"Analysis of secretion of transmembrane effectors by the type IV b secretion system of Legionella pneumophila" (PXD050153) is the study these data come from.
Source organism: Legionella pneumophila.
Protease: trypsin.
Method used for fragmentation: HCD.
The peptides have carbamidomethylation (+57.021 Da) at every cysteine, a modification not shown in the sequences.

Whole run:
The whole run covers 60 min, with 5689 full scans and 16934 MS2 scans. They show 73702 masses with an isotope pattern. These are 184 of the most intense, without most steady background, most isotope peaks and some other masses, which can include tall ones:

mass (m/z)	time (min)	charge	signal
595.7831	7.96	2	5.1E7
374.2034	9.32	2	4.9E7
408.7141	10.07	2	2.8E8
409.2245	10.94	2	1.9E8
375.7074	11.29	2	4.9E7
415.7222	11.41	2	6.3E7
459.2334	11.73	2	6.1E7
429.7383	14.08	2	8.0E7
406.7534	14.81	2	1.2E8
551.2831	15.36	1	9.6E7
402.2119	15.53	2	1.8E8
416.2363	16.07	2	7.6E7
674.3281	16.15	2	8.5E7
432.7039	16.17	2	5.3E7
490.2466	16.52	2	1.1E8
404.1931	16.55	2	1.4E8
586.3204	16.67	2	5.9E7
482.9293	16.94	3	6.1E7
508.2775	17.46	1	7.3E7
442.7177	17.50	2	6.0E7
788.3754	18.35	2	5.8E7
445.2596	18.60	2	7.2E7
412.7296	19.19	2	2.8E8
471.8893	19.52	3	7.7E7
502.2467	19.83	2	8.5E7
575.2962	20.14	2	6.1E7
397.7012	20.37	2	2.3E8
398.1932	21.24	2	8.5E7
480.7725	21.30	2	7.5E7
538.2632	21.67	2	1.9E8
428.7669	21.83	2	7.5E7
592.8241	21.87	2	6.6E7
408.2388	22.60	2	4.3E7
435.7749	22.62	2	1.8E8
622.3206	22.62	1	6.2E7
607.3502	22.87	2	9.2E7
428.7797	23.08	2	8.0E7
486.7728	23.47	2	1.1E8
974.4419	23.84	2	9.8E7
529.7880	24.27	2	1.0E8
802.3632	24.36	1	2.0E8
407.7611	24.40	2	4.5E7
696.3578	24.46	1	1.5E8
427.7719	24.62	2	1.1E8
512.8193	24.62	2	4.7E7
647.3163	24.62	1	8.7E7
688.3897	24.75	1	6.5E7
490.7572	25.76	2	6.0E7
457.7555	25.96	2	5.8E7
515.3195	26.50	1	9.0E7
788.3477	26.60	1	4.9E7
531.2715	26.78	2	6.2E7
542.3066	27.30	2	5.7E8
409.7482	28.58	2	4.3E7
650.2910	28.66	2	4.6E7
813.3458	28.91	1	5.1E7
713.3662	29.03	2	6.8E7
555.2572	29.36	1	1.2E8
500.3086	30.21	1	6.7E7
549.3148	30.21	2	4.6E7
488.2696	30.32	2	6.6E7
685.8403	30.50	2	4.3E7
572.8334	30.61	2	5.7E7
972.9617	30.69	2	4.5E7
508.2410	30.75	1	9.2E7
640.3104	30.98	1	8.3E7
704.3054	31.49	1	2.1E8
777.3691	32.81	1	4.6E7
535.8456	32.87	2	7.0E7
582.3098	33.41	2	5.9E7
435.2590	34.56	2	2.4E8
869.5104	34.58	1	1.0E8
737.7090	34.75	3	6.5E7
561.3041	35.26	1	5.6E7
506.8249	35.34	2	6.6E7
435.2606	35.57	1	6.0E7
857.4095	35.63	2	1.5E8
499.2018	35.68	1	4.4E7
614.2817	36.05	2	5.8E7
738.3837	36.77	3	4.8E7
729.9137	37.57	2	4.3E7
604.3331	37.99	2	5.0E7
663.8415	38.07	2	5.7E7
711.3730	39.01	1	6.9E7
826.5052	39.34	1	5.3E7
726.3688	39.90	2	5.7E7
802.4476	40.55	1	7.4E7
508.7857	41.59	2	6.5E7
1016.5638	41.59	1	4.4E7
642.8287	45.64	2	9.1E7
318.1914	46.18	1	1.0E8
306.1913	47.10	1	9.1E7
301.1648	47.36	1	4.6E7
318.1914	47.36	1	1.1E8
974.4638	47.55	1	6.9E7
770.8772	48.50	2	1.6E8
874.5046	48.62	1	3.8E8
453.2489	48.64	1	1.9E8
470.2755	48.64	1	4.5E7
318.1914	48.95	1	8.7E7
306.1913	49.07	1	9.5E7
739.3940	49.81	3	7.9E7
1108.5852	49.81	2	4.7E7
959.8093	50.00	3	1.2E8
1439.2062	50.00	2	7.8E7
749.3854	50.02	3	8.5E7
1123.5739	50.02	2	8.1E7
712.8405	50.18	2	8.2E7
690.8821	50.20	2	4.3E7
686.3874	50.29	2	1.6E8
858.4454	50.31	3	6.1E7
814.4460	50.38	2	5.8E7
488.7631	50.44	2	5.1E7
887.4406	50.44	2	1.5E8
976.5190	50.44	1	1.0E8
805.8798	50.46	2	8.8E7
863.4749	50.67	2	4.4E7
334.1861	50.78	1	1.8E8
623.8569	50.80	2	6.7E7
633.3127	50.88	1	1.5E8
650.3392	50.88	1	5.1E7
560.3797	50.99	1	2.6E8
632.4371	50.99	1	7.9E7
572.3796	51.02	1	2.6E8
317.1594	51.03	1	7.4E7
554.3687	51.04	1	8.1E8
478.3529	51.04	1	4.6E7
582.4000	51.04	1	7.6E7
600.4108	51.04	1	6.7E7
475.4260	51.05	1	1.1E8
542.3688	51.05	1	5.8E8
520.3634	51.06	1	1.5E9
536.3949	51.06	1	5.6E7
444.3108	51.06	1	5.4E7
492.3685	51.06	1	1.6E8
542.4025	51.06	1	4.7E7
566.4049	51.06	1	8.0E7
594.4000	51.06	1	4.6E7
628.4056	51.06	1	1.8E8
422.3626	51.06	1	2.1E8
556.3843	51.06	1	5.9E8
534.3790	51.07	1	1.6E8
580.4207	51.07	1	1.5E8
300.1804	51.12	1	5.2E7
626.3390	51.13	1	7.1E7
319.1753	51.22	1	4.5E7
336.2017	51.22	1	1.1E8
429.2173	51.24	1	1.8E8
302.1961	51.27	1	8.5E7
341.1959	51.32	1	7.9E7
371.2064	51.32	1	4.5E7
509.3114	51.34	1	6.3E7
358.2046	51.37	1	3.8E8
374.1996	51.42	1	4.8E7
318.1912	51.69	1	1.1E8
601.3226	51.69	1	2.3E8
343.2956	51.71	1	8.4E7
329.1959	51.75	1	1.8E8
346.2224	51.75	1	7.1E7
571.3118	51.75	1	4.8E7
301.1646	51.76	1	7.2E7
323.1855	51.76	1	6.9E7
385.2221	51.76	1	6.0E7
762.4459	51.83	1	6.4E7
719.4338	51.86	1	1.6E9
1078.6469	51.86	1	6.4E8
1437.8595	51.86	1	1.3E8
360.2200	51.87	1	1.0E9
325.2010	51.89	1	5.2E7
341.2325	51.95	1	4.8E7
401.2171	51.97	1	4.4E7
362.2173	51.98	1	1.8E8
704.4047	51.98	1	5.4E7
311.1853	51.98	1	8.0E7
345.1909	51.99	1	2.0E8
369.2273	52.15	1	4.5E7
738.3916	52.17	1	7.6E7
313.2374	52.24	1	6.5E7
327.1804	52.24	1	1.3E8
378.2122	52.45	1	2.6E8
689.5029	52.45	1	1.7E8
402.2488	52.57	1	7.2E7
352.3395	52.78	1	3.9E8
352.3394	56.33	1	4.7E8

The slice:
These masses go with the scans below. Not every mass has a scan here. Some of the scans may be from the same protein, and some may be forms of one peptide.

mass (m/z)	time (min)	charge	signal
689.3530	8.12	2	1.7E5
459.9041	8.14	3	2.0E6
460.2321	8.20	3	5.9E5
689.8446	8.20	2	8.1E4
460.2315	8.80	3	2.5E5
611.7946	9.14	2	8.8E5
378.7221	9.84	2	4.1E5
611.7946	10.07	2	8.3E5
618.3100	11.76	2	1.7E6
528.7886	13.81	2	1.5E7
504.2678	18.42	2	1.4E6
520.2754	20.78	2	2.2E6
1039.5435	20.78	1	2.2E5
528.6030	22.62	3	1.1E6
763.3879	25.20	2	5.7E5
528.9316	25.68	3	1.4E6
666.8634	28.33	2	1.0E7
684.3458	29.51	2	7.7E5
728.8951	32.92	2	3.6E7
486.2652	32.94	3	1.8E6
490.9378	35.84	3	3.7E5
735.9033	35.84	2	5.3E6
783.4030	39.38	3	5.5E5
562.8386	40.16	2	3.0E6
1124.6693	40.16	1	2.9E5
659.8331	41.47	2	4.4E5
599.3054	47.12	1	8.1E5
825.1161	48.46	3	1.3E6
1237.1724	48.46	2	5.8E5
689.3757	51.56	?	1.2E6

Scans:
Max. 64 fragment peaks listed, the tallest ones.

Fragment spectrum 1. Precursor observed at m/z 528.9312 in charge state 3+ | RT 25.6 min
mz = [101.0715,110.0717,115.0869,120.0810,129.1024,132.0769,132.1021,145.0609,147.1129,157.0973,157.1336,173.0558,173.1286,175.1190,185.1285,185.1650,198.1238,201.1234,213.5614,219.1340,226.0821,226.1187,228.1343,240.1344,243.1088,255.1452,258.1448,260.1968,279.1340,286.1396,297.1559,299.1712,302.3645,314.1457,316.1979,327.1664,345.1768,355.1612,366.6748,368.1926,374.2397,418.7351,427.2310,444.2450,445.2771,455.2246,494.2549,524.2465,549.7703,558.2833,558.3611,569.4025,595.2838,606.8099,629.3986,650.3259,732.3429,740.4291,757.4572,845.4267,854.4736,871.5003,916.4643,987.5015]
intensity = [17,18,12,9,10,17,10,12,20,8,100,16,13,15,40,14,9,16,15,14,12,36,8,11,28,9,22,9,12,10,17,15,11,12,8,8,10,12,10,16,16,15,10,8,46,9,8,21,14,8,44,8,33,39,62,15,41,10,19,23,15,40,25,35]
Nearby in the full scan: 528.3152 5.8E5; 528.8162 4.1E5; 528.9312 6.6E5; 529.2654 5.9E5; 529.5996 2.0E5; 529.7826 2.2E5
ID: N(deam)GLSPQAAIHAGYER
Probability: 98%
Interpreted peaks: 175.1190 is y1, 524.2465 is y4, 595.2838 is y5, 732.3429 is y6, 366.6748 is y6²⁺, 845.4267 is y7, 916.4643 is y8, 987.5015 is y9, 494.2549 is y9²⁺, 558.2833 is y10²⁺, 606.8099 is y11²⁺, 650.3259 is y12²⁺, 173.0558 is b2, 286.1396 is b3, 549.7703 is y10-NH3²⁺, 355.1612 is b4-H2O, 145.0609 is a2, 258.1448 is a3, 297.1559 is PQA internal, 368.1926 is PQAA internal, 101.0715 is Imm-Q, 110.0717 is Imm-H

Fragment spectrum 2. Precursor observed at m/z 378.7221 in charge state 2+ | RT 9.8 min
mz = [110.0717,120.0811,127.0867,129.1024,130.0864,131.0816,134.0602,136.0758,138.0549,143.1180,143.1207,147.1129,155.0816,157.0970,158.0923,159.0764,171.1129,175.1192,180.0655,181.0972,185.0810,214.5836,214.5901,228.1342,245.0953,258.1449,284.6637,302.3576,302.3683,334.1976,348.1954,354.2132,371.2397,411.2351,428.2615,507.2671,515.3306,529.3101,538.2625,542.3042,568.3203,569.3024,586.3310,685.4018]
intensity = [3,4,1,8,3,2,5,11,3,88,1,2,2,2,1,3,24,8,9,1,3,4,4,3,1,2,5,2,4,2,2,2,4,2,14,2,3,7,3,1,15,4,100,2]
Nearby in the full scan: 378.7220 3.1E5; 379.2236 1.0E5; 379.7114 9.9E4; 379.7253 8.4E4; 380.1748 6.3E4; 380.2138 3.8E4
ID: AVGTGPVR
Probability: 99%
Interpreted peaks: 175.1192 is y1, 371.2397 is y3, 428.2615 is y4, 529.3101 is y5, 586.3310 is y6, 685.4018 is y7, 171.1129 is b2, 228.1342 is b3, 158.0923 is y1-NH3, 354.2132 is y3-NH3, 411.2351 is y4-NH3, 568.3203 is y6-H2O, 569.3024 is y6-NH3, 284.6637 is y6-H2O²⁺, 334.1976 is y7-H2O²⁺, 143.1180 is a2, 127.0867 is GP-CO internal, 129.1024 is VG-CO internal, 131.0816 is GT-CO internal, 155.0816 is GP internal, 157.0970 is VG internal, 159.0764 is GT internal, 258.1449 is VGT internal

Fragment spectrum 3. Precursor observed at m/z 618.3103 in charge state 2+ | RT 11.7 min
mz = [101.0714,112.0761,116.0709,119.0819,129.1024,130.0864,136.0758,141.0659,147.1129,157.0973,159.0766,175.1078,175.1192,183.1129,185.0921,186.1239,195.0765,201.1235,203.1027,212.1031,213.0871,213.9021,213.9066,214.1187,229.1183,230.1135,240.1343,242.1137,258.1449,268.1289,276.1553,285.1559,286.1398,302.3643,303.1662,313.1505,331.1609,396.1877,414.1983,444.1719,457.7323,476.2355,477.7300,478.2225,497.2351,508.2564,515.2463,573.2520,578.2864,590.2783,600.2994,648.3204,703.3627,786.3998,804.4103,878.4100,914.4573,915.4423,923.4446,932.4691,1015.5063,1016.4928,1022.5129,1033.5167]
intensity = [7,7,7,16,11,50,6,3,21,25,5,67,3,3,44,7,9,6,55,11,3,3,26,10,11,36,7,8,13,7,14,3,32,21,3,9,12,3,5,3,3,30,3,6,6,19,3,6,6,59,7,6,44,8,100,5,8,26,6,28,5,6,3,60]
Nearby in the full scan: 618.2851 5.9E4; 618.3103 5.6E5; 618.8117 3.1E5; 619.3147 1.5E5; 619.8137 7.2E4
ID: TTTQTINGE(me)EK
Probability: 90%
Interpreted peaks: 147.1129 is y1, 276.1553 is y2, 476.2355 is y4, 590.2783 is y5, 703.3627 is y6, 804.4103 is y7, 932.4691 is y8, 1033.5167 is y9, 203.1027 is b2, 129.1024 is y1-H2O, 130.0864 is y1-NH3, 258.1449 is y2-H2O, 573.2520 is y5-NH3, 786.3998 is y7-H2O, 914.4573 is y8-H2O, 915.4423 is y8-NH3, 457.7323 is y8-H2O²⁺, 1015.5063 is y9-H2O, 1016.4928 is y9-NH3, 508.2564 is y9-H2O²⁺, 185.0921 is b2-H2O, 286.1398 is b3-H2O, 414.1983 is b4-H2O, 515.2463 is b5-H2O, 175.1078 is a2, 212.1031 is TQ-H2O internal, 230.1135 is TQ internal, 285.1559 is ING internal, 313.1505 is TTQ-H2O internal, 331.1609 is TTQ internal, 444.1719 is NGE(me)E internal, 101.0714 is Imm-Q

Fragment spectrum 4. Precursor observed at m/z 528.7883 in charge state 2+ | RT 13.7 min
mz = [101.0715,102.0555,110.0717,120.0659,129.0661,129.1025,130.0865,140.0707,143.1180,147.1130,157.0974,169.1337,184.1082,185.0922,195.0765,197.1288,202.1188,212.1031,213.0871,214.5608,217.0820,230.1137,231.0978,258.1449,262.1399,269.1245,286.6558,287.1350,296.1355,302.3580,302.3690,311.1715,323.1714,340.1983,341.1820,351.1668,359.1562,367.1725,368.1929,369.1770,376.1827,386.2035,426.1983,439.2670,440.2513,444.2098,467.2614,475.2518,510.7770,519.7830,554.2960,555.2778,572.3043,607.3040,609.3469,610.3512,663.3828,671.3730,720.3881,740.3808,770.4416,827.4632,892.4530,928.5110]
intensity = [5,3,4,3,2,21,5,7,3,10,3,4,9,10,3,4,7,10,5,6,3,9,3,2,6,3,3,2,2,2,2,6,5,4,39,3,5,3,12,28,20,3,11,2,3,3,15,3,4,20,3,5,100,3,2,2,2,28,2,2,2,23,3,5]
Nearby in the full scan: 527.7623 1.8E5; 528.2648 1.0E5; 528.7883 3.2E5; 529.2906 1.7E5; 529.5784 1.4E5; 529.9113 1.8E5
ID: QTGVVPVNDK
Probability: 99%
Interpreted peaks: 147.1130 is y1, 262.1399 is y2, 376.1827 is y3, 475.2518 is y4, 572.3043 is y5, 286.6558 is y5²⁺, 671.3730 is y6, 770.4416 is y7, 827.4632 is y8, 928.5110 is y9, 230.1137 is b2, 287.1350 is b3, 386.2035 is b4, 129.1025 is y1-H2O, 130.0865 is y1-NH3, 359.1562 is y3-NH3, 554.2960 is y5-H2O, 555.2778 is y5-NH3, 212.1031 is b2-H2O, 213.0871 is b2-NH3, 269.1245 is b3-H2O, 368.1929 is b4-H2O, 369.1770 is b4-NH3, 467.2614 is b5-H2O, 663.3828 is b7-H2O, 892.4530 is b9-H2O, 101.0715 is a1, 202.1188 is a2, 519.7830 is precursor-H2O²⁺, 157.0974 is GV internal, 169.1337 is VP-CO internal, 197.1288 is VP internal, 258.1449 is TGV internal, 311.1715 is PVN internal, 426.1983 is PVND internal

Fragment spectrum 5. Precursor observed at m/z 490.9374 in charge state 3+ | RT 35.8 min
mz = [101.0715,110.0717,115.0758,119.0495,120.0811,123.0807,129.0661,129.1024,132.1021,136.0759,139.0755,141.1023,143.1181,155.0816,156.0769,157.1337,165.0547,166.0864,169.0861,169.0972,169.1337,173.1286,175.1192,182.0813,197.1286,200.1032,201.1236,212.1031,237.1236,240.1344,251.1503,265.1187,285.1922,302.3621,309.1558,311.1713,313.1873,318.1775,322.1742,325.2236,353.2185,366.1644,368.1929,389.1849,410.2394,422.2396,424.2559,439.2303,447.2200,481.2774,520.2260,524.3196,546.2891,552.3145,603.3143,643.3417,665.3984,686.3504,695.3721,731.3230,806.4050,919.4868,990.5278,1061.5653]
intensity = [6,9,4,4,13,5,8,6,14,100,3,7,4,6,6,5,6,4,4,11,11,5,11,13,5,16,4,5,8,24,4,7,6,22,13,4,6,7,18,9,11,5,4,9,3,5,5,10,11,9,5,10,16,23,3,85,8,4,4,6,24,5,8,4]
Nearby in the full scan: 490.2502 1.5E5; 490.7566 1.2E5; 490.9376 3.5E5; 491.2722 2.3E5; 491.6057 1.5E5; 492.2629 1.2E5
ID: AGALPAAIYPVEE(me)R
Probability: 85%
Interpreted peaks: 175.1192 is y1, 318.1775 is y2, 447.2200 is y3, 546.2891 is y4, 643.3417 is y5, 322.1742 is y5²⁺, 806.4050 is y6, 919.4868 is y7, 990.5278 is y8, 1061.5653 is y9, 129.0661 is b2, 200.1032 is b3, 313.1873 is b4, 410.2394 is b5, 481.2774 is b6, 552.3145 is b7, 665.3984 is b8, 101.0715 is a2, 285.1922 is a4, 524.3196 is a7, 141.1023 is PA-CO internal, 169.0972 is PA internal, 169.1337 is PV-CO internal, 197.1286 is PV internal, 240.1344 is PAA internal, 353.2185 is ALPA internal, 136.0759 is Imm-Y

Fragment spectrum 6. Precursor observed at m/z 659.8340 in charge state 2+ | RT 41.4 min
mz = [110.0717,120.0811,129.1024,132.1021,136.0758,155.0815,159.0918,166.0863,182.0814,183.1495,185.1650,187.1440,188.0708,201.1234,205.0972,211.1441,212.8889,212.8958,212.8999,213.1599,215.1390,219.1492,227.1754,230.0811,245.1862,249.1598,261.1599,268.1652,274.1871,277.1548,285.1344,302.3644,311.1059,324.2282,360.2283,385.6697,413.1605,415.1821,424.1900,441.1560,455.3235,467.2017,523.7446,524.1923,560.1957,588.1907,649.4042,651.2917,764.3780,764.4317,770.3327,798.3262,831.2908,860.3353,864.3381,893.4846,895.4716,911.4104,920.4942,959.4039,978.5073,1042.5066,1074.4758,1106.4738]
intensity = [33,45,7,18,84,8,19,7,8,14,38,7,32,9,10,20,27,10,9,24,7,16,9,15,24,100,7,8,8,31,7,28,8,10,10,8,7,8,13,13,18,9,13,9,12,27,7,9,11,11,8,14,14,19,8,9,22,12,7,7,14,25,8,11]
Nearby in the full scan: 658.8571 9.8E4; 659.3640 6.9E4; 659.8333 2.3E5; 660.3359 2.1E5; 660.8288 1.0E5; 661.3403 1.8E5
ID: LYM(ox)MDGHPILL
Probability: 99%
Interpreted peaks: 132.1021 is y1, 245.1862 is y2, 455.3235 is y4, 649.4042 is y6, 764.4317 is y7, 895.4716 is y8, 1042.5066 is y9, 277.1548 is b2, 424.1900 is b3, 864.3381 is b7, 1074.4758 is b9, 227.1754 is y2-H2O, 978.5073 is y9-CH4SO, 249.1598 is a2, 324.2282 is PIL internal, 441.1560 is MDGH internal, 110.0717 is Imm-H, 136.0758 is Imm-Y

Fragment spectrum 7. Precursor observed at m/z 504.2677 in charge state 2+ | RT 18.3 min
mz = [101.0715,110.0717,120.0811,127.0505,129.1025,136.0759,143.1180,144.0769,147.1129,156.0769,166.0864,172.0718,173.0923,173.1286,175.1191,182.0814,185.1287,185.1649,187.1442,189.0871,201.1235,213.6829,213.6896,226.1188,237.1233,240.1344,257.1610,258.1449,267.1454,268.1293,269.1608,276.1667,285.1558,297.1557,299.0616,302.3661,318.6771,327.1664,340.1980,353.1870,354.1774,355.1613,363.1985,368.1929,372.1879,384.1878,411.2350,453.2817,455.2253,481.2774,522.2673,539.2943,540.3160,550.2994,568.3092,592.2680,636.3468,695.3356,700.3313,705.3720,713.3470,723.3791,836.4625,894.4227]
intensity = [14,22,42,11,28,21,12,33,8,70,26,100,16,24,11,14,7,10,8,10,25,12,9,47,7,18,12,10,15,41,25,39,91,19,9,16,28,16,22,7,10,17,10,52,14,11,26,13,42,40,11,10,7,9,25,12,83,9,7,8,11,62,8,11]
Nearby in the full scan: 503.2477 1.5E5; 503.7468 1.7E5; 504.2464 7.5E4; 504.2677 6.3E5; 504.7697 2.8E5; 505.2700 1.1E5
ID: NGLSPQAAIH
Probability: 99%
Interpreted peaks: 156.0769 is y1, 269.1608 is y2, 340.1980 is y3, 411.2350 is y4, 539.2943 is y5, 636.3468 is y6, 318.6771 is y6²⁺, 723.3791 is y7, 836.4625 is y8, 172.0718 is b2, 285.1558 is b3, 372.1879 is b4, 522.2673 is y5-NH3, 705.3720 is y7-H2O, 353.1870 is y7-H2O²⁺, 267.1454 is b3-H2O, 268.1293 is b3-NH3, 354.1774 is b4-H2O, 355.1613 is b4-NH3, 144.0769 is a2, 257.1610 is a3, 173.1286 is LS-CO internal, 185.1287 is AI internal, 201.1235 is LS internal, 226.1188 is PQ internal, 240.1344 is GLS-H2O internal, 258.1449 is GLS internal, 297.1557 is PQA internal, 368.1929 is PQAA internal, 384.1878 is SPQA internal, 481.2774 is PQAAI internal, 101.0715 is Imm-Q, 110.0717 is Imm-H

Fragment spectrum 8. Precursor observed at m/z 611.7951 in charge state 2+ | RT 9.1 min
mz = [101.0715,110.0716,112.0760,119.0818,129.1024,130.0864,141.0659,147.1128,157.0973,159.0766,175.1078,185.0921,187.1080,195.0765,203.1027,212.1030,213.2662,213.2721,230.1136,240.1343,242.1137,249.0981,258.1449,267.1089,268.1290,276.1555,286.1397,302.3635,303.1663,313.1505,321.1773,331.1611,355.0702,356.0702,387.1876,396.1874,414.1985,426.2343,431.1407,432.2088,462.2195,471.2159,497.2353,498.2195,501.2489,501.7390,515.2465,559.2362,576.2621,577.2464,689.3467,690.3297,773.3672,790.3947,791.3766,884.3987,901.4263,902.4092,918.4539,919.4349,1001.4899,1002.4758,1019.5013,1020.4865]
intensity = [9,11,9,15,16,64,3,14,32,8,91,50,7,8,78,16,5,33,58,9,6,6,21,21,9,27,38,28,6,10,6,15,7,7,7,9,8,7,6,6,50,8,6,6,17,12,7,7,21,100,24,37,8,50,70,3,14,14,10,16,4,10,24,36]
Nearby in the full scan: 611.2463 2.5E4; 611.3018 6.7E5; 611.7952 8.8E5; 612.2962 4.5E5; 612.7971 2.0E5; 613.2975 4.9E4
Compared with scan 3, this peptide measures about 13.03 Da lighter. The peaks in common include scan 3's b2, y1 and y2. Moved by the same mass: scan 3's y5 to 577.2464, y6 to 690.3297, y7 to 791.3766, y8 to 919.4349, y9 to 1020.4865.
ID: TTTQTIN(deam)GEEK
Probability: 95%
Interpreted peaks: 147.1128 is y1, 276.1555 is y2, 462.2195 is y4, 577.2464 is y5, 690.3297 is y6, 791.3766 is y7, 919.4349 is y8, 1020.4865 is y9, 203.1027 is b2, 432.2088 is b4, 129.1024 is y1-H2O, 130.0864 is y1-NH3, 258.1449 is y2-H2O, 387.1876 is y3-H2O, 559.2362 is y5-H2O, 773.3672 is y7-H2O, 901.4263 is y8-H2O, 902.4092 is y8-NH3, 1002.4758 is y9-H2O, 501.7390 is y9-H2O²⁺, 185.0921 is b2-H2O, 286.1397 is b3-H2O, 414.1985 is b4-H2O, 515.2465 is b5-H2O, 175.1078 is a2, 212.1030 is TQ-H2O internal, 230.1136 is TQ internal, 313.1505 is TTQ-H2O internal, 331.1611 is TTQ internal, 431.1407 is N(deam)GEE internal, 101.0715 is Imm-Q

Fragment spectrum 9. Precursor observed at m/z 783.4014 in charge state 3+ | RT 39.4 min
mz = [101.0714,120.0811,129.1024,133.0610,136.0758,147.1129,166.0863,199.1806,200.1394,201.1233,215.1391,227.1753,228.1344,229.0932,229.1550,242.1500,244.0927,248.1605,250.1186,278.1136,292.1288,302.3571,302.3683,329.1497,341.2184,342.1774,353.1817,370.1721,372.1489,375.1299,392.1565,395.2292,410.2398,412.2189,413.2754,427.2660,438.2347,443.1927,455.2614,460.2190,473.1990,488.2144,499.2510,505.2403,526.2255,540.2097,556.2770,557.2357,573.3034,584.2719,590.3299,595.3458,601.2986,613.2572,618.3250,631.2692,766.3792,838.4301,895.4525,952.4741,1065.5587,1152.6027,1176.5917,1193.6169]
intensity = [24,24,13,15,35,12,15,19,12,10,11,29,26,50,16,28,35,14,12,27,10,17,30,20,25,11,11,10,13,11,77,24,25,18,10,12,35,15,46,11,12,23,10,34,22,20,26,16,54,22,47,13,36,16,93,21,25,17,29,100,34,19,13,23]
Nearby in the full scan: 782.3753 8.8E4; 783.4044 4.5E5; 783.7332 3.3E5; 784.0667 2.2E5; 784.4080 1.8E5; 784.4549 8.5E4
ID: DQQTASPSVQIQLGGGGESLFTK
Probability: 90%
Interpreted peaks: 147.1129 is y1, 248.1605 is y2, 395.2292 is y3, 595.3458 is y5, 838.4301 is y8, 895.4525 is y9, 952.4741 is y10, 1065.5587 is y11, 1193.6169 is y12, 244.0927 is b2, 372.1489 is b3, 473.1990 is b4, 631.2692 is b6, 129.1024 is y1-H2O, 1176.5917 is y12-NH3, 526.2255 is b5-H2O, 613.2572 is b6-H2O, 228.1344 is LGG internal, 229.0932 is GGGG internal, 341.2184 is VQI internal, 412.2189 is PSVQ internal, 101.0714 is Imm-Q, 120.0811 is Imm-F

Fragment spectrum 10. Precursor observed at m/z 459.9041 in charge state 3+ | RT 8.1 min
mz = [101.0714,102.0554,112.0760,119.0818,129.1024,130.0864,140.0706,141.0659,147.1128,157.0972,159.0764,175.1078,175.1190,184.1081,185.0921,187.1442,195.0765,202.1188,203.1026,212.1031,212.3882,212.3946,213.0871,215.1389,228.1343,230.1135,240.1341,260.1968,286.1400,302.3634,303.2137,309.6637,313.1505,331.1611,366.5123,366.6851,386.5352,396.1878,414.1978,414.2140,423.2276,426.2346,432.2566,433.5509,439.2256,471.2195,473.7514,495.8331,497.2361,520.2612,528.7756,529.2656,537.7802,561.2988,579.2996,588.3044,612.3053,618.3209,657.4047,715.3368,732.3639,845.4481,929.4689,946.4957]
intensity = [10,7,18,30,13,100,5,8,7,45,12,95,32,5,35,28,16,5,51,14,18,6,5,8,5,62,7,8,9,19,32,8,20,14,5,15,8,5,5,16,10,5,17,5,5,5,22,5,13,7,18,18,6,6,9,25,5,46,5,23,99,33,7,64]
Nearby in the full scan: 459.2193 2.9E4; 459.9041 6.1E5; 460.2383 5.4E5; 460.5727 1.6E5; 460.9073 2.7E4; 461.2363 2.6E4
Against scan 3, the neutral mass is about 142.08 Da heavier. The peaks in common include that scan's b2. Moved by the same mass: that scan's y4 to 618.3209 (y5 here), y5 to 732.3639 (y6 here), y6 to 845.4481 (y7 here), y7 to 946.4957 (y8 here).
ID: TTTQTINGEEKR
Probability: 99%
Interpreted peaks: 175.1190 is y1, 303.2137 is y2, 432.2566 is y3, 561.2988 is y4, 618.3209 is y5, 309.6637 is y5²⁺, 732.3639 is y6, 366.6851 is y6²⁺, 845.4481 is y7, 423.2276 is y7²⁺, 946.4957 is y8, 473.7514 is y8²⁺, 537.7802 is y9²⁺, 588.3044 is y10²⁺, 203.1026 is b2, 715.3368 is y6-NH3, 929.4689 is y8-NH3, 528.7756 is y9-H2O²⁺, 529.2656 is y9-NH3²⁺, 579.2996 is y10-H2O²⁺, 185.0921 is b2-H2O, 286.1400 is b3-H2O, 414.1978 is b4-H2O, 175.1078 is a2, 187.1442 is TI-CO internal, 202.1188 is TQ-CO internal, 212.1031 is TQ-H2O internal, 215.1389 is TI internal, 228.1343 is IN internal, 230.1135 is TQ internal, 313.1505 is TTQ-H2O internal, 331.1611 is TTQ internal, 101.0714 is Imm-Q, 102.0554 is Imm-E

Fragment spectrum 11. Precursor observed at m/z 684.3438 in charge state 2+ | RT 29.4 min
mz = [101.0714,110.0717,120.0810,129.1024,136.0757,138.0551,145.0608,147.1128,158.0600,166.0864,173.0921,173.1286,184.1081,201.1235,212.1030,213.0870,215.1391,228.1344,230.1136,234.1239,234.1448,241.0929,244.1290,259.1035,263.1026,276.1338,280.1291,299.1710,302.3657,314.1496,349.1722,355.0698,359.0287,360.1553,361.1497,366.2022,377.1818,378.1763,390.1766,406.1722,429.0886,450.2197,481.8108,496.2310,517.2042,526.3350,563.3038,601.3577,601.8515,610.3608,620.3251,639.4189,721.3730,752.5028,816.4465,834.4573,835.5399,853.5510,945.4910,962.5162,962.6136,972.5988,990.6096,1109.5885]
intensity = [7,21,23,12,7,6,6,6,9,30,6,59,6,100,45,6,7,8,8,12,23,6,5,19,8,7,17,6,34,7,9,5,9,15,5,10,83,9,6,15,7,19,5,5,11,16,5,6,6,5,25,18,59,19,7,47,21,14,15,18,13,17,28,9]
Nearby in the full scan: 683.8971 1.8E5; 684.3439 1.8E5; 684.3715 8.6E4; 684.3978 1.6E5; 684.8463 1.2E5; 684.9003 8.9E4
ID: GSNFQITGLTDSK
Probability: 99%
Interpreted peaks: 147.1128 is y1, 234.1448 is y2, 349.1722 is y3, 450.2197 is y4, 563.3038 is y5, 620.3251 is y6, 721.3730 is y7, 834.4573 is y8, 962.5162 is y9, 1109.5885 is y10, 145.0608 is b2, 259.1035 is b3, 406.1722 is b4, 129.1024 is y1-H2O, 816.4465 is y8-H2O, 945.4910 is y9-NH3, 241.0929 is b3-H2O, 517.2042 is b5-NH3, 378.1763 is a4, 390.1766 is NFQ internal, 101.0714 is Imm-Q, 120.0810 is Imm-F

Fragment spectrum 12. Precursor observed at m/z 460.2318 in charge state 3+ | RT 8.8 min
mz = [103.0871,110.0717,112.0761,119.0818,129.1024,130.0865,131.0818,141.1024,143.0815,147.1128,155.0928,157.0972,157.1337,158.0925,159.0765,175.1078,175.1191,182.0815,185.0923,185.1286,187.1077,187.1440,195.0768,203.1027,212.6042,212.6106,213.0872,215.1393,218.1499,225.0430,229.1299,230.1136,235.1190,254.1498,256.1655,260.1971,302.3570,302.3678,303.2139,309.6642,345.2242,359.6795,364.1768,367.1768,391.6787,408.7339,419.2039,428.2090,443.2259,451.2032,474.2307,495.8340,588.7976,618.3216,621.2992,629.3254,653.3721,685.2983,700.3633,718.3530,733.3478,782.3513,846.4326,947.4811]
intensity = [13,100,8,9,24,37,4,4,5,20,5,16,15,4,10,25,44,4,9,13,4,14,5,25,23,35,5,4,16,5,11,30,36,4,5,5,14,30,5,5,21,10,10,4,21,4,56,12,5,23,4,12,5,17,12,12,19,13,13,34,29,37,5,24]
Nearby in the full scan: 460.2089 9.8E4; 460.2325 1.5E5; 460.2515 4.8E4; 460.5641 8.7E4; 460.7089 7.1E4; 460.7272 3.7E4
Compared with scan 10, this peptide measures about 0.98 Da heavier. The peaks in common include scan 10's b2, y1, y2, y5 and y5²⁺. Moved by the same mass, divided by the ion's charge: scan 10's y6 to 733.3478, y6²⁺ to 367.1768, y7 to 846.4326, y8 to 947.4811, y10²⁺ to 588.7976.
ID: TTTQTIN(deam)GEEKR
Probability: 99%
Interpreted peaks: 175.1191 is y1, 303.2139 is y2, 618.3216 is y5, 309.6642 is y5²⁺, 733.3478 is y6, 367.1768 is y6²⁺, 846.4326 is y7, 947.4811 is y8, 588.7976 is y10²⁺, 203.1027 is b2, 158.0925 is y1-NH3, 185.0923 is b2-H2O, 175.1078 is a2

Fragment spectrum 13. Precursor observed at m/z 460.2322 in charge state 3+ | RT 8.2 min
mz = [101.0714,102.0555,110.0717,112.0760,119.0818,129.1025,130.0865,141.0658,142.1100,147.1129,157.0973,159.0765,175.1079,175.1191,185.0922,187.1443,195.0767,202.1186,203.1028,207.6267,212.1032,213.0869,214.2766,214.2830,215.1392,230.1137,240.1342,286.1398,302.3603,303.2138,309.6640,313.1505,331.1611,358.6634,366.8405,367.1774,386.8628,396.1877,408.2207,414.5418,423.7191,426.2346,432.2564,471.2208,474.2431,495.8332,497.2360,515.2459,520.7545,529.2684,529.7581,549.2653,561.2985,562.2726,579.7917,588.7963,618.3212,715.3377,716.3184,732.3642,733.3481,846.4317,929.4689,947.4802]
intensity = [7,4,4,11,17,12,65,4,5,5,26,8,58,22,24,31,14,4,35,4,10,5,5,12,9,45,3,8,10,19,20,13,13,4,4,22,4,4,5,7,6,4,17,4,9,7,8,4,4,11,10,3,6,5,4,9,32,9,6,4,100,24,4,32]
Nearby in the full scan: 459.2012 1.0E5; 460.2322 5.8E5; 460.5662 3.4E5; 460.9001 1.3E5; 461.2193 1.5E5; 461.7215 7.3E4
Same precursor as scan 12. The peaks in common include scan 12's y2, y5, y5²⁺, y6, y6²⁺, y7, y8 and y10²⁺.
ID: TTTQTIN(deam)GEEKR
Probability: 99%
Interpreted peaks: 175.1191 is y1, 303.2138 is y2, 432.2564 is y3, 561.2985 is y4, 618.3212 is y5, 309.6640 is y5²⁺, 733.3481 is y6, 367.1774 is y6²⁺, 846.4317 is y7, 423.7191 is y7²⁺, 947.4802 is y8, 474.2431 is y8²⁺, 588.7963 is y10²⁺, 203.1028 is b2, 207.6267 is y3-H2O²⁺, 715.3377 is y6-H2O, 716.3184 is y6-NH3, 358.6634 is y6-NH3²⁺, 929.4689 is y8-H2O, 529.2684 is y9-H2O²⁺, 529.7581 is y9-NH3²⁺, 579.7917 is y10-H2O²⁺, 185.0922 is b2-H2O, 286.1398 is b3-H2O, 515.2459 is b5-H2O, 175.1079 is a2, 187.1443 is TI-CO internal, 202.1186 is TQ-CO internal, 212.1032 is TQ-H2O internal, 215.1392 is TI internal, 230.1137 is TQ internal, 313.1505 is TTQ-H2O internal, 331.1611 is TTQ internal, 101.0714 is Imm-Q, 102.0555 is Imm-E

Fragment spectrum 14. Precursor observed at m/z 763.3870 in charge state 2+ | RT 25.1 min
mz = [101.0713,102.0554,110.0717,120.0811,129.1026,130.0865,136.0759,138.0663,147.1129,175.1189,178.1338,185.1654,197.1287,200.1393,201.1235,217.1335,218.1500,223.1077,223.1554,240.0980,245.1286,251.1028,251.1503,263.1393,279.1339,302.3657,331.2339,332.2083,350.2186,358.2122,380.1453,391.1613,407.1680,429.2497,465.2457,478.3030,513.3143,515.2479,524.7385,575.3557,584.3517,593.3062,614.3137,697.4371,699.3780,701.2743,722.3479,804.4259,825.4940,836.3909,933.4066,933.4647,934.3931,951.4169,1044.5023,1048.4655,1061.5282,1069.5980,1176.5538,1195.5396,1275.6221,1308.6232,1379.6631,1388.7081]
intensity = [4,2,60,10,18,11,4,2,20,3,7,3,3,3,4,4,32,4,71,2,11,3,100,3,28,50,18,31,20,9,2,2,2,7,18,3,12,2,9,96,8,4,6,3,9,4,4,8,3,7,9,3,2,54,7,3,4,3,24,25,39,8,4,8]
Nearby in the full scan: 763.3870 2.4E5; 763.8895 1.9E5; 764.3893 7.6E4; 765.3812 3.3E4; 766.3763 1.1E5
ID: HLVDQENDPFIAK
Probability: 99%
Interpreted peaks: 147.1129 is y1, 218.1500 is y2, 331.2339 is y3, 478.3030 is y4, 575.3557 is y5, 804.4259 is y7, 933.4647 is y8, 1061.5282 is y9, 1176.5538 is y10, 1275.6221 is y11, 1388.7081 is y12, 251.1503 is b2, 350.2186 is b3, 465.2457 is b4, 593.3062 is b5, 722.3479 is b6, 836.3909 is b7, 951.4169 is b8, 1048.4655 is b9, 524.7385 is b9²⁺, 1195.5396 is b10, 1308.6232 is b11, 1379.6631 is b12, 129.1026 is y1-H2O, 130.0865 is y1-NH3, 200.1393 is y2-H2O, 201.1235 is y2-NH3, 1044.5023 is y9-NH3, 332.2083 is b3-H2O, 933.4066 is b8-H2O, 934.3931 is b8-NH3, 223.1554 is a2, 217.1335 is PF-CO internal, 245.1286 is PF internal, 358.2122 is PFI internal, 429.2497 is PFIA internal, 101.0713 is Imm-Q, 102.0554 is Imm-E, 110.0717 is Imm-H, 120.0811 is Imm-F

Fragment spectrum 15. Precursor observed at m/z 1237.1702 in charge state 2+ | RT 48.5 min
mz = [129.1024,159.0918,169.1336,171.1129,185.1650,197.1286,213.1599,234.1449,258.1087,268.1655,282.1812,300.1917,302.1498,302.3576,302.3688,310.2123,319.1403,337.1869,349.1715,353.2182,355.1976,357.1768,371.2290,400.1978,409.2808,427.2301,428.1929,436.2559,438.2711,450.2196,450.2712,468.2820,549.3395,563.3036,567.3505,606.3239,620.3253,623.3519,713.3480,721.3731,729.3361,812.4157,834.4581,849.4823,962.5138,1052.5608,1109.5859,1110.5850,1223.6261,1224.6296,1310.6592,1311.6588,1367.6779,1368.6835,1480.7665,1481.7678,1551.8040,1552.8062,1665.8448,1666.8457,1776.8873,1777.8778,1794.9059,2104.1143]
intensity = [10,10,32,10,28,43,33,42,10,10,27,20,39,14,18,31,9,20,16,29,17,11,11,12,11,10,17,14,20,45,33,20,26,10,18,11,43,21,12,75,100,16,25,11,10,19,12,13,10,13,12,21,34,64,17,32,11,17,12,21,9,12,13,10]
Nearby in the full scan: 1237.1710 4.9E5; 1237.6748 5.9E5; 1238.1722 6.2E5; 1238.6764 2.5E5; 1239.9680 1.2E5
Against scan 11, this peptide measures about 1105.65 Da heavier. Recurring here: scan 11's y3, y4, y5, y6, y7, y8, y9 and y10.
ID: VISAPVIQNALGSNFQITGLTDSK
Probability: 99%
Interpreted peaks: 234.1449 is y2, 349.1715 is y3, 450.2196 is y4, 563.3036 is y5, 620.3253 is y6, 721.3731 is y7, 834.4581 is y8, 962.5138 is y9, 1109.5859 is y10, 1223.6261 is y11, 1310.6592 is y12, 1367.6779 is y13, 1480.7665 is y14, 1551.8040 is y15, 1665.8448 is y16, 213.1599 is b2, 300.1917 is b3, 371.2290 is b4, 468.2820 is b5, 567.3505 is b6, 129.1024 is y1-H2O, 1776.8873 is y17-NH3, 282.1812 is b3-H2O, 353.2182 is b4-H2O, 450.2712 is b5-H2O, 549.3395 is b6-H2O, 185.1650 is a2, 169.1336 is PV-CO internal, 171.1129 is LG internal, 197.1286 is PV internal, 268.1655 is APV internal, 310.2123 is PVI internal, 355.1976 is SAPV internal, 427.2301 is IQNA internal, 438.2711 is PVIQ internal, 623.3519 is PVIQNA internal, 1110.5850 is y10+i, 1224.6296 is y11+i, 1552.8062 is y15+i, 1666.8457 is y16+i, 1777.8778 is y17-NH3+i

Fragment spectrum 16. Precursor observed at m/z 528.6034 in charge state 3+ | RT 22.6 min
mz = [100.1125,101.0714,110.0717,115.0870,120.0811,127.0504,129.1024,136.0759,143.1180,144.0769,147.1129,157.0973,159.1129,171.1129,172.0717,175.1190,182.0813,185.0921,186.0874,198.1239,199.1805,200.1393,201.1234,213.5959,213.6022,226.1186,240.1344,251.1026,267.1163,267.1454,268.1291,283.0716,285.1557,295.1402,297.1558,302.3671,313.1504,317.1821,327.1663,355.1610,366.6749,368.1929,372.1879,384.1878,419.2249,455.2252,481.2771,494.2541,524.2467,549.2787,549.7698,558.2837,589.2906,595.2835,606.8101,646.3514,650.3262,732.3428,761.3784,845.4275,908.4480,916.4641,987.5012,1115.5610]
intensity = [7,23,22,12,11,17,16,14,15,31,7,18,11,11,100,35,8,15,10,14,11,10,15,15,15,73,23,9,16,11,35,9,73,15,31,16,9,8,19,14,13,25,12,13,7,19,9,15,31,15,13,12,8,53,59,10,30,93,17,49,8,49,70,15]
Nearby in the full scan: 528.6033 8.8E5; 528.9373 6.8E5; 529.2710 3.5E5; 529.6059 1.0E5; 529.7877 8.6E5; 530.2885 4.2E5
Compared with scan 1, the neutral mass is about 0.98 Da lighter. Shared peaks include that scan's y6²⁺, y7, y8, y9, y9²⁺, y10²⁺, y11²⁺ and y12²⁺. Shifted by that mass: scan 1's b2 to 172.0717, b3 to 285.1557.
ID: NGLSPQAAIHAGYER
Probability: 99%
Interpreted peaks: 175.1190 is y1, 524.2467 is y4, 595.2835 is y5, 732.3428 is y6, 366.6749 is y6²⁺, 845.4275 is y7, 916.4641 is y8, 987.5012 is y9, 494.2541 is y9²⁺, 1115.5610 is y10, 558.2837 is y10²⁺, 606.8101 is y11²⁺, 650.3262 is y12²⁺, 172.0717 is b2, 285.1557 is b3, 372.1879 is b4, 549.2787 is y10-H2O²⁺, 549.7698 is y10-NH3²⁺, 267.1454 is b3-H2O, 268.1291 is b3-NH3, 355.1610 is b4-NH3, 144.0769 is a2, 143.1180 is GL-CO internal, 157.0973 is SP-CO internal, 171.1129 is GL internal, 185.0921 is SP internal, 198.1239 is PQ-CO internal, 201.1234 is LS internal, 226.1186 is PQ internal, 295.1402 is SPQ-H2O internal, 297.1558 is PQA internal, 313.1504 is SPQ internal, 368.1929 is PQAA internal, 384.1878 is SPQA internal, 481.2771 is PQAAI internal, 101.0714 is Imm-Q, 110.0717 is Imm-H, 136.0759 is Imm-Y

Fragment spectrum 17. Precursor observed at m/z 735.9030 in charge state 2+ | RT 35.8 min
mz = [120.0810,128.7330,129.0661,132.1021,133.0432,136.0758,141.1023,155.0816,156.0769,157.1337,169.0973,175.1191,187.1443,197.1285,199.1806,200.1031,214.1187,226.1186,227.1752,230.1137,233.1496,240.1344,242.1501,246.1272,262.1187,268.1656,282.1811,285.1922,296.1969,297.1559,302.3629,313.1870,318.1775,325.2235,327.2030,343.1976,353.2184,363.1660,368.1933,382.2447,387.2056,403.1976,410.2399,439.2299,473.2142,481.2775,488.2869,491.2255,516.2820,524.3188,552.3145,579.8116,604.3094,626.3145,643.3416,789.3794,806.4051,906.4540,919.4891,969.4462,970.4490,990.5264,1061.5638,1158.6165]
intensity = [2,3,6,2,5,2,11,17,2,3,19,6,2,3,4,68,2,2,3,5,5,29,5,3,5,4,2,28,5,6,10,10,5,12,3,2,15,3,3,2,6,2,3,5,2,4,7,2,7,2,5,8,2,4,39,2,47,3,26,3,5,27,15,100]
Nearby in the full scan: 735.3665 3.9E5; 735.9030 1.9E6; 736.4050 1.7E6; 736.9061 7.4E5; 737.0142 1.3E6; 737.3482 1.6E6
Same neutral mass as scan 5, in a different charge state and at about the same time. Recurring here: scan 5's b7, y1, y2, y5, y6, y7, y8 and y9.
ID: AGALPAAIYPVEE(me)R
Probability: 85%
Interpreted peaks: 175.1191 is y1, 318.1775 is y2, 643.3416 is y5, 806.4051 is y6, 919.4891 is y7, 990.5264 is y8, 1061.5638 is y9, 1158.6165 is y10, 579.8116 is y10²⁺, 129.0661 is b2, 200.1031 is b3, 313.1870 is b4, 410.2399 is b5, 481.2775 is b6, 552.3145 is b7, 626.3145 is y5-NH3, 789.3794 is y6-NH3, 285.1922 is a4, 382.2447 is a5, 524.3188 is a7, 141.1023 is PA-CO internal, 169.0973 is PA internal, 197.1285 is PV internal, 240.1344 is PAA internal, 242.1501 is GAL internal, 282.1811 is ALP internal, 353.2184 is ALPA internal, 516.2820 is PAAIY internal, 136.0758 is Imm-Y

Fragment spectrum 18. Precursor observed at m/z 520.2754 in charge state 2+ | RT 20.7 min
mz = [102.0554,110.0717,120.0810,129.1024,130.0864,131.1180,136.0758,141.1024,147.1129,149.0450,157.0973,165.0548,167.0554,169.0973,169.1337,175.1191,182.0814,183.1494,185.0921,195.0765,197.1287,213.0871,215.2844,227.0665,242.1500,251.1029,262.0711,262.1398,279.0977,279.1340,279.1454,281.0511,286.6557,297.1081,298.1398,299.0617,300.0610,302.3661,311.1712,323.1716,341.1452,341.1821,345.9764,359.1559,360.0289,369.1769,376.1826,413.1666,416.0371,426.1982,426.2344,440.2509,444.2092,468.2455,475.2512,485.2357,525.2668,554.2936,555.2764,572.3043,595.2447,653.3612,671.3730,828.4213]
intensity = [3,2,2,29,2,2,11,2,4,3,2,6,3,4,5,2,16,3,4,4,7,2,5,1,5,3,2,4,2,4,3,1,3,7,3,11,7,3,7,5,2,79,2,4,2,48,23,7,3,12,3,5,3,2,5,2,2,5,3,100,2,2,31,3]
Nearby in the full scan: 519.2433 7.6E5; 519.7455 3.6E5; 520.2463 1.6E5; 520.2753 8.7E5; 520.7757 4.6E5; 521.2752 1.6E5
Against scan 4, this peptide measures about 17.03 Da lighter. Recurring here: scan 4's y1, y2, y3, y4, y5, y5²⁺ and y6. Moved by the same mass: that scan's b2 to 213.0871, b4 to 369.1769.
ID: (pyro)-QTGVVPVNDK
Probability: 99%
Interpreted peaks: 147.1129 is y1, 262.1398 is y2, 376.1826 is y3, 475.2512 is y4, 572.3043 is y5, 286.6557 is y5²⁺, 671.3730 is y6, 213.0871 is b2, 369.1769 is b4, 468.2455 is b5, 129.1024 is y1-H2O, 130.0864 is y1-NH3, 359.1559 is y3-NH3, 554.2936 is y5-H2O, 555.2764 is y5-NH3, 653.3612 is y6-H2O, 195.0765 is b2-H2O, 185.0921 is a2, 341.1821 is a4, 440.2509 is a5, 157.0973 is GV internal, 169.1337 is VP-CO internal, 197.1287 is VP internal, 311.1712 is PVN internal, 426.1982 is PVND internal

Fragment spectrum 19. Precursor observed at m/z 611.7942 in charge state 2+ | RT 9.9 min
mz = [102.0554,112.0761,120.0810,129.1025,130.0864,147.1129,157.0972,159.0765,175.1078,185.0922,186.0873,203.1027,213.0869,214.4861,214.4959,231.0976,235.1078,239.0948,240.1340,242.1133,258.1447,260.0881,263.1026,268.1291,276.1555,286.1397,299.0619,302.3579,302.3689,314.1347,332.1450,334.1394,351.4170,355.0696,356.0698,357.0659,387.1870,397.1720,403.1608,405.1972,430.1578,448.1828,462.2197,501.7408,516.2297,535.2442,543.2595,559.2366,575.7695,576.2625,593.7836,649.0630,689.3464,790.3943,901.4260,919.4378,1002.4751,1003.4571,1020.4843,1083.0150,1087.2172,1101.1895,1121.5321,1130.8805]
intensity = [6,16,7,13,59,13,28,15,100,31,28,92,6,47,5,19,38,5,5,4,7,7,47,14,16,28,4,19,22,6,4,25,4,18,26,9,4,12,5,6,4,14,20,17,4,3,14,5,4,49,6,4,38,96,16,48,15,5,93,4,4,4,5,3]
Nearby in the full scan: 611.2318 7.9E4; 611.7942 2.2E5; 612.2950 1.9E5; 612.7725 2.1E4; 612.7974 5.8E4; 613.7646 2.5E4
The same precursor as scan 8. A modification may sit on another residue here, which would move the fragments between the two sites. Shared peaks include scan 8's b2, y1, y2, y4, y8 and y9.
ID: TTTQ(deam)TINGEEK
Probability: 99%
Interpreted peaks: 147.1129 is y1, 276.1555 is y2, 405.1972 is y3, 462.2197 is y4, 576.2625 is y5, 689.3464 is y6, 790.3943 is y7, 919.4378 is y8, 1020.4843 is y9, 1121.5321 is y10, 203.1027 is b2, 129.1025 is y1-H2O, 130.0864 is y1-NH3, 258.1447 is y2-H2O, 387.1870 is y3-H2O, 559.2366 is y5-NH3, 901.4260 is y8-H2O, 1002.4751 is y9-H2O, 1003.4571 is y9-NH3, 501.7408 is y9-H2O²⁺, 185.0922 is b2-H2O, 286.1397 is b3-H2O, 516.2297 is b5-H2O, 175.1078 is a2, 213.0869 is TQ(deam)-H2O internal, 231.0976 is TQ(deam) internal, 314.1347 is TTQ(deam)-H2O internal, 332.1450 is TTQ(deam) internal, 430.1578 is NGEE internal, 102.0554 is Imm-E

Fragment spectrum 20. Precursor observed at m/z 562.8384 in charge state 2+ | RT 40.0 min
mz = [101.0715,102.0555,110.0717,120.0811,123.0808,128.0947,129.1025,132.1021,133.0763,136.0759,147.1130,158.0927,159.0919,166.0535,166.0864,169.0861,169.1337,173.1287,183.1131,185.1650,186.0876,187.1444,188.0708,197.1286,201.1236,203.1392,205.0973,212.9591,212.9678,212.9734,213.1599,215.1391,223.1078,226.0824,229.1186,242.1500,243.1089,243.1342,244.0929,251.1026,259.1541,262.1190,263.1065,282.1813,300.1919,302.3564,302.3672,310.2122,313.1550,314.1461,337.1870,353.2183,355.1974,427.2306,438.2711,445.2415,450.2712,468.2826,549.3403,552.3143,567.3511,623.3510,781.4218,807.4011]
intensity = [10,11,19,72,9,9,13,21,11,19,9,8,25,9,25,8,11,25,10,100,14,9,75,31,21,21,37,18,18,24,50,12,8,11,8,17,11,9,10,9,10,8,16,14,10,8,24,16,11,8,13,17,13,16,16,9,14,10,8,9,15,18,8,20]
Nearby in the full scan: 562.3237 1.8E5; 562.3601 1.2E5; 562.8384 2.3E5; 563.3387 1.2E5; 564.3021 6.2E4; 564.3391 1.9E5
Relative to scan 15, this peptide measures about 1348.66 Da lighter. Shared peaks include that scan's b2, b3, b5 and b6. Shifted by that mass: that scan's y14 to 132.1021 (y1 here), y15 to 203.1392 (y2 here).
ID: VISAPVIQNAL
Probability: 99%
Interpreted peaks: 132.1021 is y1, 203.1392 is y2, 445.2415 is y4, 213.1599 is b2, 300.1919 is b3, 468.2826 is b5, 567.3511 is b6, 427.2306 is y4-H2O, 282.1813 is b3-H2O, 353.2183 is b4-H2O, 450.2712 is b5-H2O, 549.3403 is b6-H2O, 185.1650 is a2, 310.2122 is PVI internal, 314.1461 is QNA internal, 355.1974 is SAPV internal, 438.2711 is PVIQ internal, 552.3143 is PVIQN internal, 623.3510 is PVIQNA internal, 101.0715 is Imm-Q

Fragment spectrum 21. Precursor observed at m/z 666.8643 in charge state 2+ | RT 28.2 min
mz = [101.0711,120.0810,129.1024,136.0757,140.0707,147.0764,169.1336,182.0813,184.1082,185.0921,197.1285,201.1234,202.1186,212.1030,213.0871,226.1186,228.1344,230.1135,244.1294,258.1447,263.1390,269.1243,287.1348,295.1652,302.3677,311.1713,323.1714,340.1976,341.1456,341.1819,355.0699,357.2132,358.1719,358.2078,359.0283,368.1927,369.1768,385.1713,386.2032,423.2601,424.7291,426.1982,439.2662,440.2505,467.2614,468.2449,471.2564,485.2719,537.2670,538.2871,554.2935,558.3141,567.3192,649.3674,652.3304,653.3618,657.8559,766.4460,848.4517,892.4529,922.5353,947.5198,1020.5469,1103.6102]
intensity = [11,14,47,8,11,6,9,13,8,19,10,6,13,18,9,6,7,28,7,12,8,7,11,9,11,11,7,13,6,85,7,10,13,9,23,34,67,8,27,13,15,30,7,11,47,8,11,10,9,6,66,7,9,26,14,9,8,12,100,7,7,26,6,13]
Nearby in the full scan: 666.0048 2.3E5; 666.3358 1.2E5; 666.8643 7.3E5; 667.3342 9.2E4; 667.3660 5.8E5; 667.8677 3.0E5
Relative to scan 4, the neutral mass is about 276.15 Da heavier. Recurring here: that scan's b2, b3 and b4. Shifted by that mass, divided by the ion's charge: scan 4's y1 to 423.2601 (y3 here), y2 to 538.2871 (y4 here), y3 to 652.3304 (y5 here), y5 to 848.4517 (y7 here), y5²⁺ to 424.7291 (y7²⁺ here).
ID: QTGVVPVNDKLY
Probability: 99%
Interpreted peaks: 182.0813 is y1, 295.1652 is y2, 423.2601 is y3, 538.2871 is y4, 652.3304 is y5, 848.4517 is y7, 424.7291 is y7²⁺, 947.5198 is y8, 1103.6102 is y10, 230.1135 is b2, 287.1348 is b3, 386.2032 is b4, 485.2719 is b5, 212.1030 is b2-H2O, 213.0871 is b2-NH3, 269.1243 is b3-H2O, 368.1927 is b4-H2O, 369.1768 is b4-NH3, 467.2614 is b5-H2O, 468.2449 is b5-NH3, 892.4529 is b9-H2O, 1020.5469 is b10-H2O, 567.3192 is b11-H2O²⁺, 101.0711 is a1, 202.1186 is a2, 358.2078 is a4, 657.8559 is precursor-H2O²⁺, 169.1336 is VP-CO internal, 197.1285 is VP internal, 244.1294 is DK internal, 258.1447 is TGV internal, 311.1713 is PVN internal, 357.2132 is DKL internal, 358.1719 is NDK internal, 426.1982 is PVND internal, 471.2564 is NDKL internal, 554.2935 is PVNDK internal, 136.0757 is Imm-Y

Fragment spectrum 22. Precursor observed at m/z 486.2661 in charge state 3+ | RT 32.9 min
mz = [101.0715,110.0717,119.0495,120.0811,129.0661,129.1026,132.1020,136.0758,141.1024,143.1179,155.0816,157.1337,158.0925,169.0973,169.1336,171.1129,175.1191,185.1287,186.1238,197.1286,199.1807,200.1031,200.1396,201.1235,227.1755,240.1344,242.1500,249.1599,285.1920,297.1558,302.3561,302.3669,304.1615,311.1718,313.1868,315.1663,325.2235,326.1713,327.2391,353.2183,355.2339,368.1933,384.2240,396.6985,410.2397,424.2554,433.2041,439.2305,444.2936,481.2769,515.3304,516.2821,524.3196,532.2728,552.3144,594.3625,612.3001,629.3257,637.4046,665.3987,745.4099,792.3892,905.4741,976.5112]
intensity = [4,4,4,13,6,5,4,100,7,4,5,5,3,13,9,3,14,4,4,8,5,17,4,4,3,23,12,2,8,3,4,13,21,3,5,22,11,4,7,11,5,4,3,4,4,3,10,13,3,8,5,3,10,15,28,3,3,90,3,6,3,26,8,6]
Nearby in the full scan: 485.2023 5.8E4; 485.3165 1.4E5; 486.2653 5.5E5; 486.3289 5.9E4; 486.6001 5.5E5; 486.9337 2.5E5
Against scan 5, the neutral mass is about 14.01 Da lighter. The peaks in common include that scan's b2, b3, b4, b5, b6, b7, b8 and y1. Shifted by that mass, divided by the ion's charge: that scan's y2 to 304.1615, y3 to 433.2041, y4 to 532.2728, y5 to 629.3257, y5²⁺ to 315.1663.
ID: AGALPAAIYPVEER
Probability: 99%
Interpreted peaks: 175.1191 is y1, 304.1615 is y2, 433.2041 is y3, 532.2728 is y4, 629.3257 is y5, 315.1663 is y5²⁺, 792.3892 is y6, 396.6985 is y6²⁺, 905.4741 is y7, 976.5112 is y8, 129.0661 is b2, 200.1031 is b3, 313.1868 is b4, 410.2397 is b5, 481.2769 is b6, 552.3144 is b7, 665.3987 is b8, 158.0925 is y1-NH3, 612.3001 is y5-NH3, 101.0715 is a2, 285.1920 is a4, 524.3196 is a7, 637.4046 is a8, 141.1024 is PA-CO internal, 157.1337 is AL-CO internal, 169.0973 is PA internal, 169.1336 is PV-CO internal, 185.1287 is AL internal, 197.1286 is PV internal, 240.1344 is PAA internal, 242.1500 is GAL internal, 326.1713 is PVE internal, 353.2183 is ALPA internal, 516.2821 is PAAIY internal, 136.0758 is Imm-Y

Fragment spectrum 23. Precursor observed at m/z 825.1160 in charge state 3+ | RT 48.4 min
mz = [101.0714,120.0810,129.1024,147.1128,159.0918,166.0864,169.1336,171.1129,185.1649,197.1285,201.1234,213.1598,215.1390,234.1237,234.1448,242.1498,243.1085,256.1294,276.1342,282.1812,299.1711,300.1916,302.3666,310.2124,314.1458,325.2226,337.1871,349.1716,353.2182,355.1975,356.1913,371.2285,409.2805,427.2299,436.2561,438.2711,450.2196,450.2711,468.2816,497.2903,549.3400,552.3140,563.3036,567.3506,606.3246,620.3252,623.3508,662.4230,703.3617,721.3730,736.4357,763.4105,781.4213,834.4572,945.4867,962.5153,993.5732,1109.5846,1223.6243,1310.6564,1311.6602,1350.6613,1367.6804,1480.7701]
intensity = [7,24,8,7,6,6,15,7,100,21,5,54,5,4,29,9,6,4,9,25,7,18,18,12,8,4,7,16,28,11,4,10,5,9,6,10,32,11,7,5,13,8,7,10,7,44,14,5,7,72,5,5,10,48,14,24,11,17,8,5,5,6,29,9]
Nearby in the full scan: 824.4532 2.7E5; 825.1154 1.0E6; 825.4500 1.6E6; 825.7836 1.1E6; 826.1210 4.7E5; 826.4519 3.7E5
The same neutral mass as scan 15, in a different charge state and at about the same time. The peaks in common include scan 15's y7, y8, y9, y10, y11, y12, y13 and y14.
ID: VISAPVIQNALGSNFQITGLTDSK
Probability: 99%
Interpreted peaks: 147.1128 is y1, 234.1448 is y2, 349.1716 is y3, 450.2196 is y4, 563.3036 is y5, 620.3252 is y6, 721.3730 is y7, 834.4572 is y8, 962.5153 is y9, 1109.5846 is y10, 1223.6243 is y11, 1310.6564 is y12, 1367.6804 is y13, 1480.7701 is y14, 213.1598 is b2, 300.1916 is b3, 371.2285 is b4, 468.2816 is b5, 567.3506 is b6, 993.5732 is b10, 129.1024 is y1-H2O, 166.0864 is y3-H2O²⁺, 703.3617 is y7-H2O, 945.4867 is y9-NH3, 1350.6613 is y13-NH3, 282.1812 is b3-H2O, 353.2182 is b4-H2O, 450.2711 is b5-H2O, 549.3400 is b6-H2O, 662.4230 is b7-H2O, 185.1649 is a2, 169.1336 is PV-CO internal, 171.1129 is LG internal, 197.1285 is PV internal, 201.1234 is IS internal, 215.1390 is IT internal, 242.1498 is IQ internal, 243.1085 is QN internal, 256.1294 is SAP internal, 276.1342 is FQ internal, 299.1711 is NAL internal, 310.2124 is PVI internal, 314.1458 is QNA internal, 355.1975 is SAPV internal, 356.1913 is IQN internal, 427.2299 is IQNA internal, 438.2711 is PVIQ internal, 552.3140 is PVIQN internal, 623.3508 is PVIQNA internal, 101.0714 is Imm-Q, 120.0810 is Imm-F, 1311.6602 is y12+i

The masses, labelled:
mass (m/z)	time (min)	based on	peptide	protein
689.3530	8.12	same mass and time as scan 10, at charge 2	TTTQTINGEEKR	secD
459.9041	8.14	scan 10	TTTQTINGEEKR	secD
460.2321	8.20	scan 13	TTTQTIN(deam)GEEKR	secD
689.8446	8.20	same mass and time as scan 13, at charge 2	TTTQTIN(deam)GEEKR	secD
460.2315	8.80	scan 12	TTTQTIN(deam)GEEKR	secD
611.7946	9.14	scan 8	TTTQTIN(deam)GEEK	secD
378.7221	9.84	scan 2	AVGTGPVR	secD
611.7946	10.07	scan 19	TTTQ(deam)TINGEEK	secD
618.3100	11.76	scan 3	TTTQTINGE(me)EK	secD
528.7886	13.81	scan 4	QTGVVPVNDK	secD
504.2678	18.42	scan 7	NGLSPQAAIH	secD
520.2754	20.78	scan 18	(pyro)-QTGVVPVNDK	secD
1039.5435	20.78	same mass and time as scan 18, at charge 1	(pyro)-QTGVVPVNDK	secD
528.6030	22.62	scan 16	NGLSPQAAIHAGYER	secD
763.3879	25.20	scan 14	HLVDQENDPFIAK	secD
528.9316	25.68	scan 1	N(deam)GLSPQAAIHAGYER	secD
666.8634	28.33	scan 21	QTGVVPVNDKLY	secD
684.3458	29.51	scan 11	GSNFQITGLTDSK	secD
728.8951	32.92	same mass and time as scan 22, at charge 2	AGALPAAIYPVEER	secD
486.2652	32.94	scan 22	AGALPAAIYPVEER	secD
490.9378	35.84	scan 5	AGALPAAIYPVEE(me)R	secD
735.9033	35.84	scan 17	AGALPAAIYPVEE(me)R	secD
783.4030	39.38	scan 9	DQQTASPSVQIQLGGGGESLFTK	secD
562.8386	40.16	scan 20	VISAPVIQNAL	secD
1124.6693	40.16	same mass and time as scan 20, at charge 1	VISAPVIQNAL	secD
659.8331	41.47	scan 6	LYM(ox)MDGHPILL	secD
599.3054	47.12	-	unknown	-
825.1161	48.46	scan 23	VISAPVIQNALGSNFQITGLTDSK	secD
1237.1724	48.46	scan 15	VISAPVIQNALGSNFQITGLTDSK	secD
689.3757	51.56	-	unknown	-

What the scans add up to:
- Scans 1, 2, 3, 4, 5, 6, 7, 8, 9, 10, 11, 12, 13, 14, 15, 16, 17, 18, 19, 20, 21, 22 and 23: 14 peptides of Protein translocase subunit SecD (secD, A0A128WSD9). These scans cover residues 282-315, 334-356, 375-386, 394-417, 428-441, 535-549 and 570-577 of its 618 residues.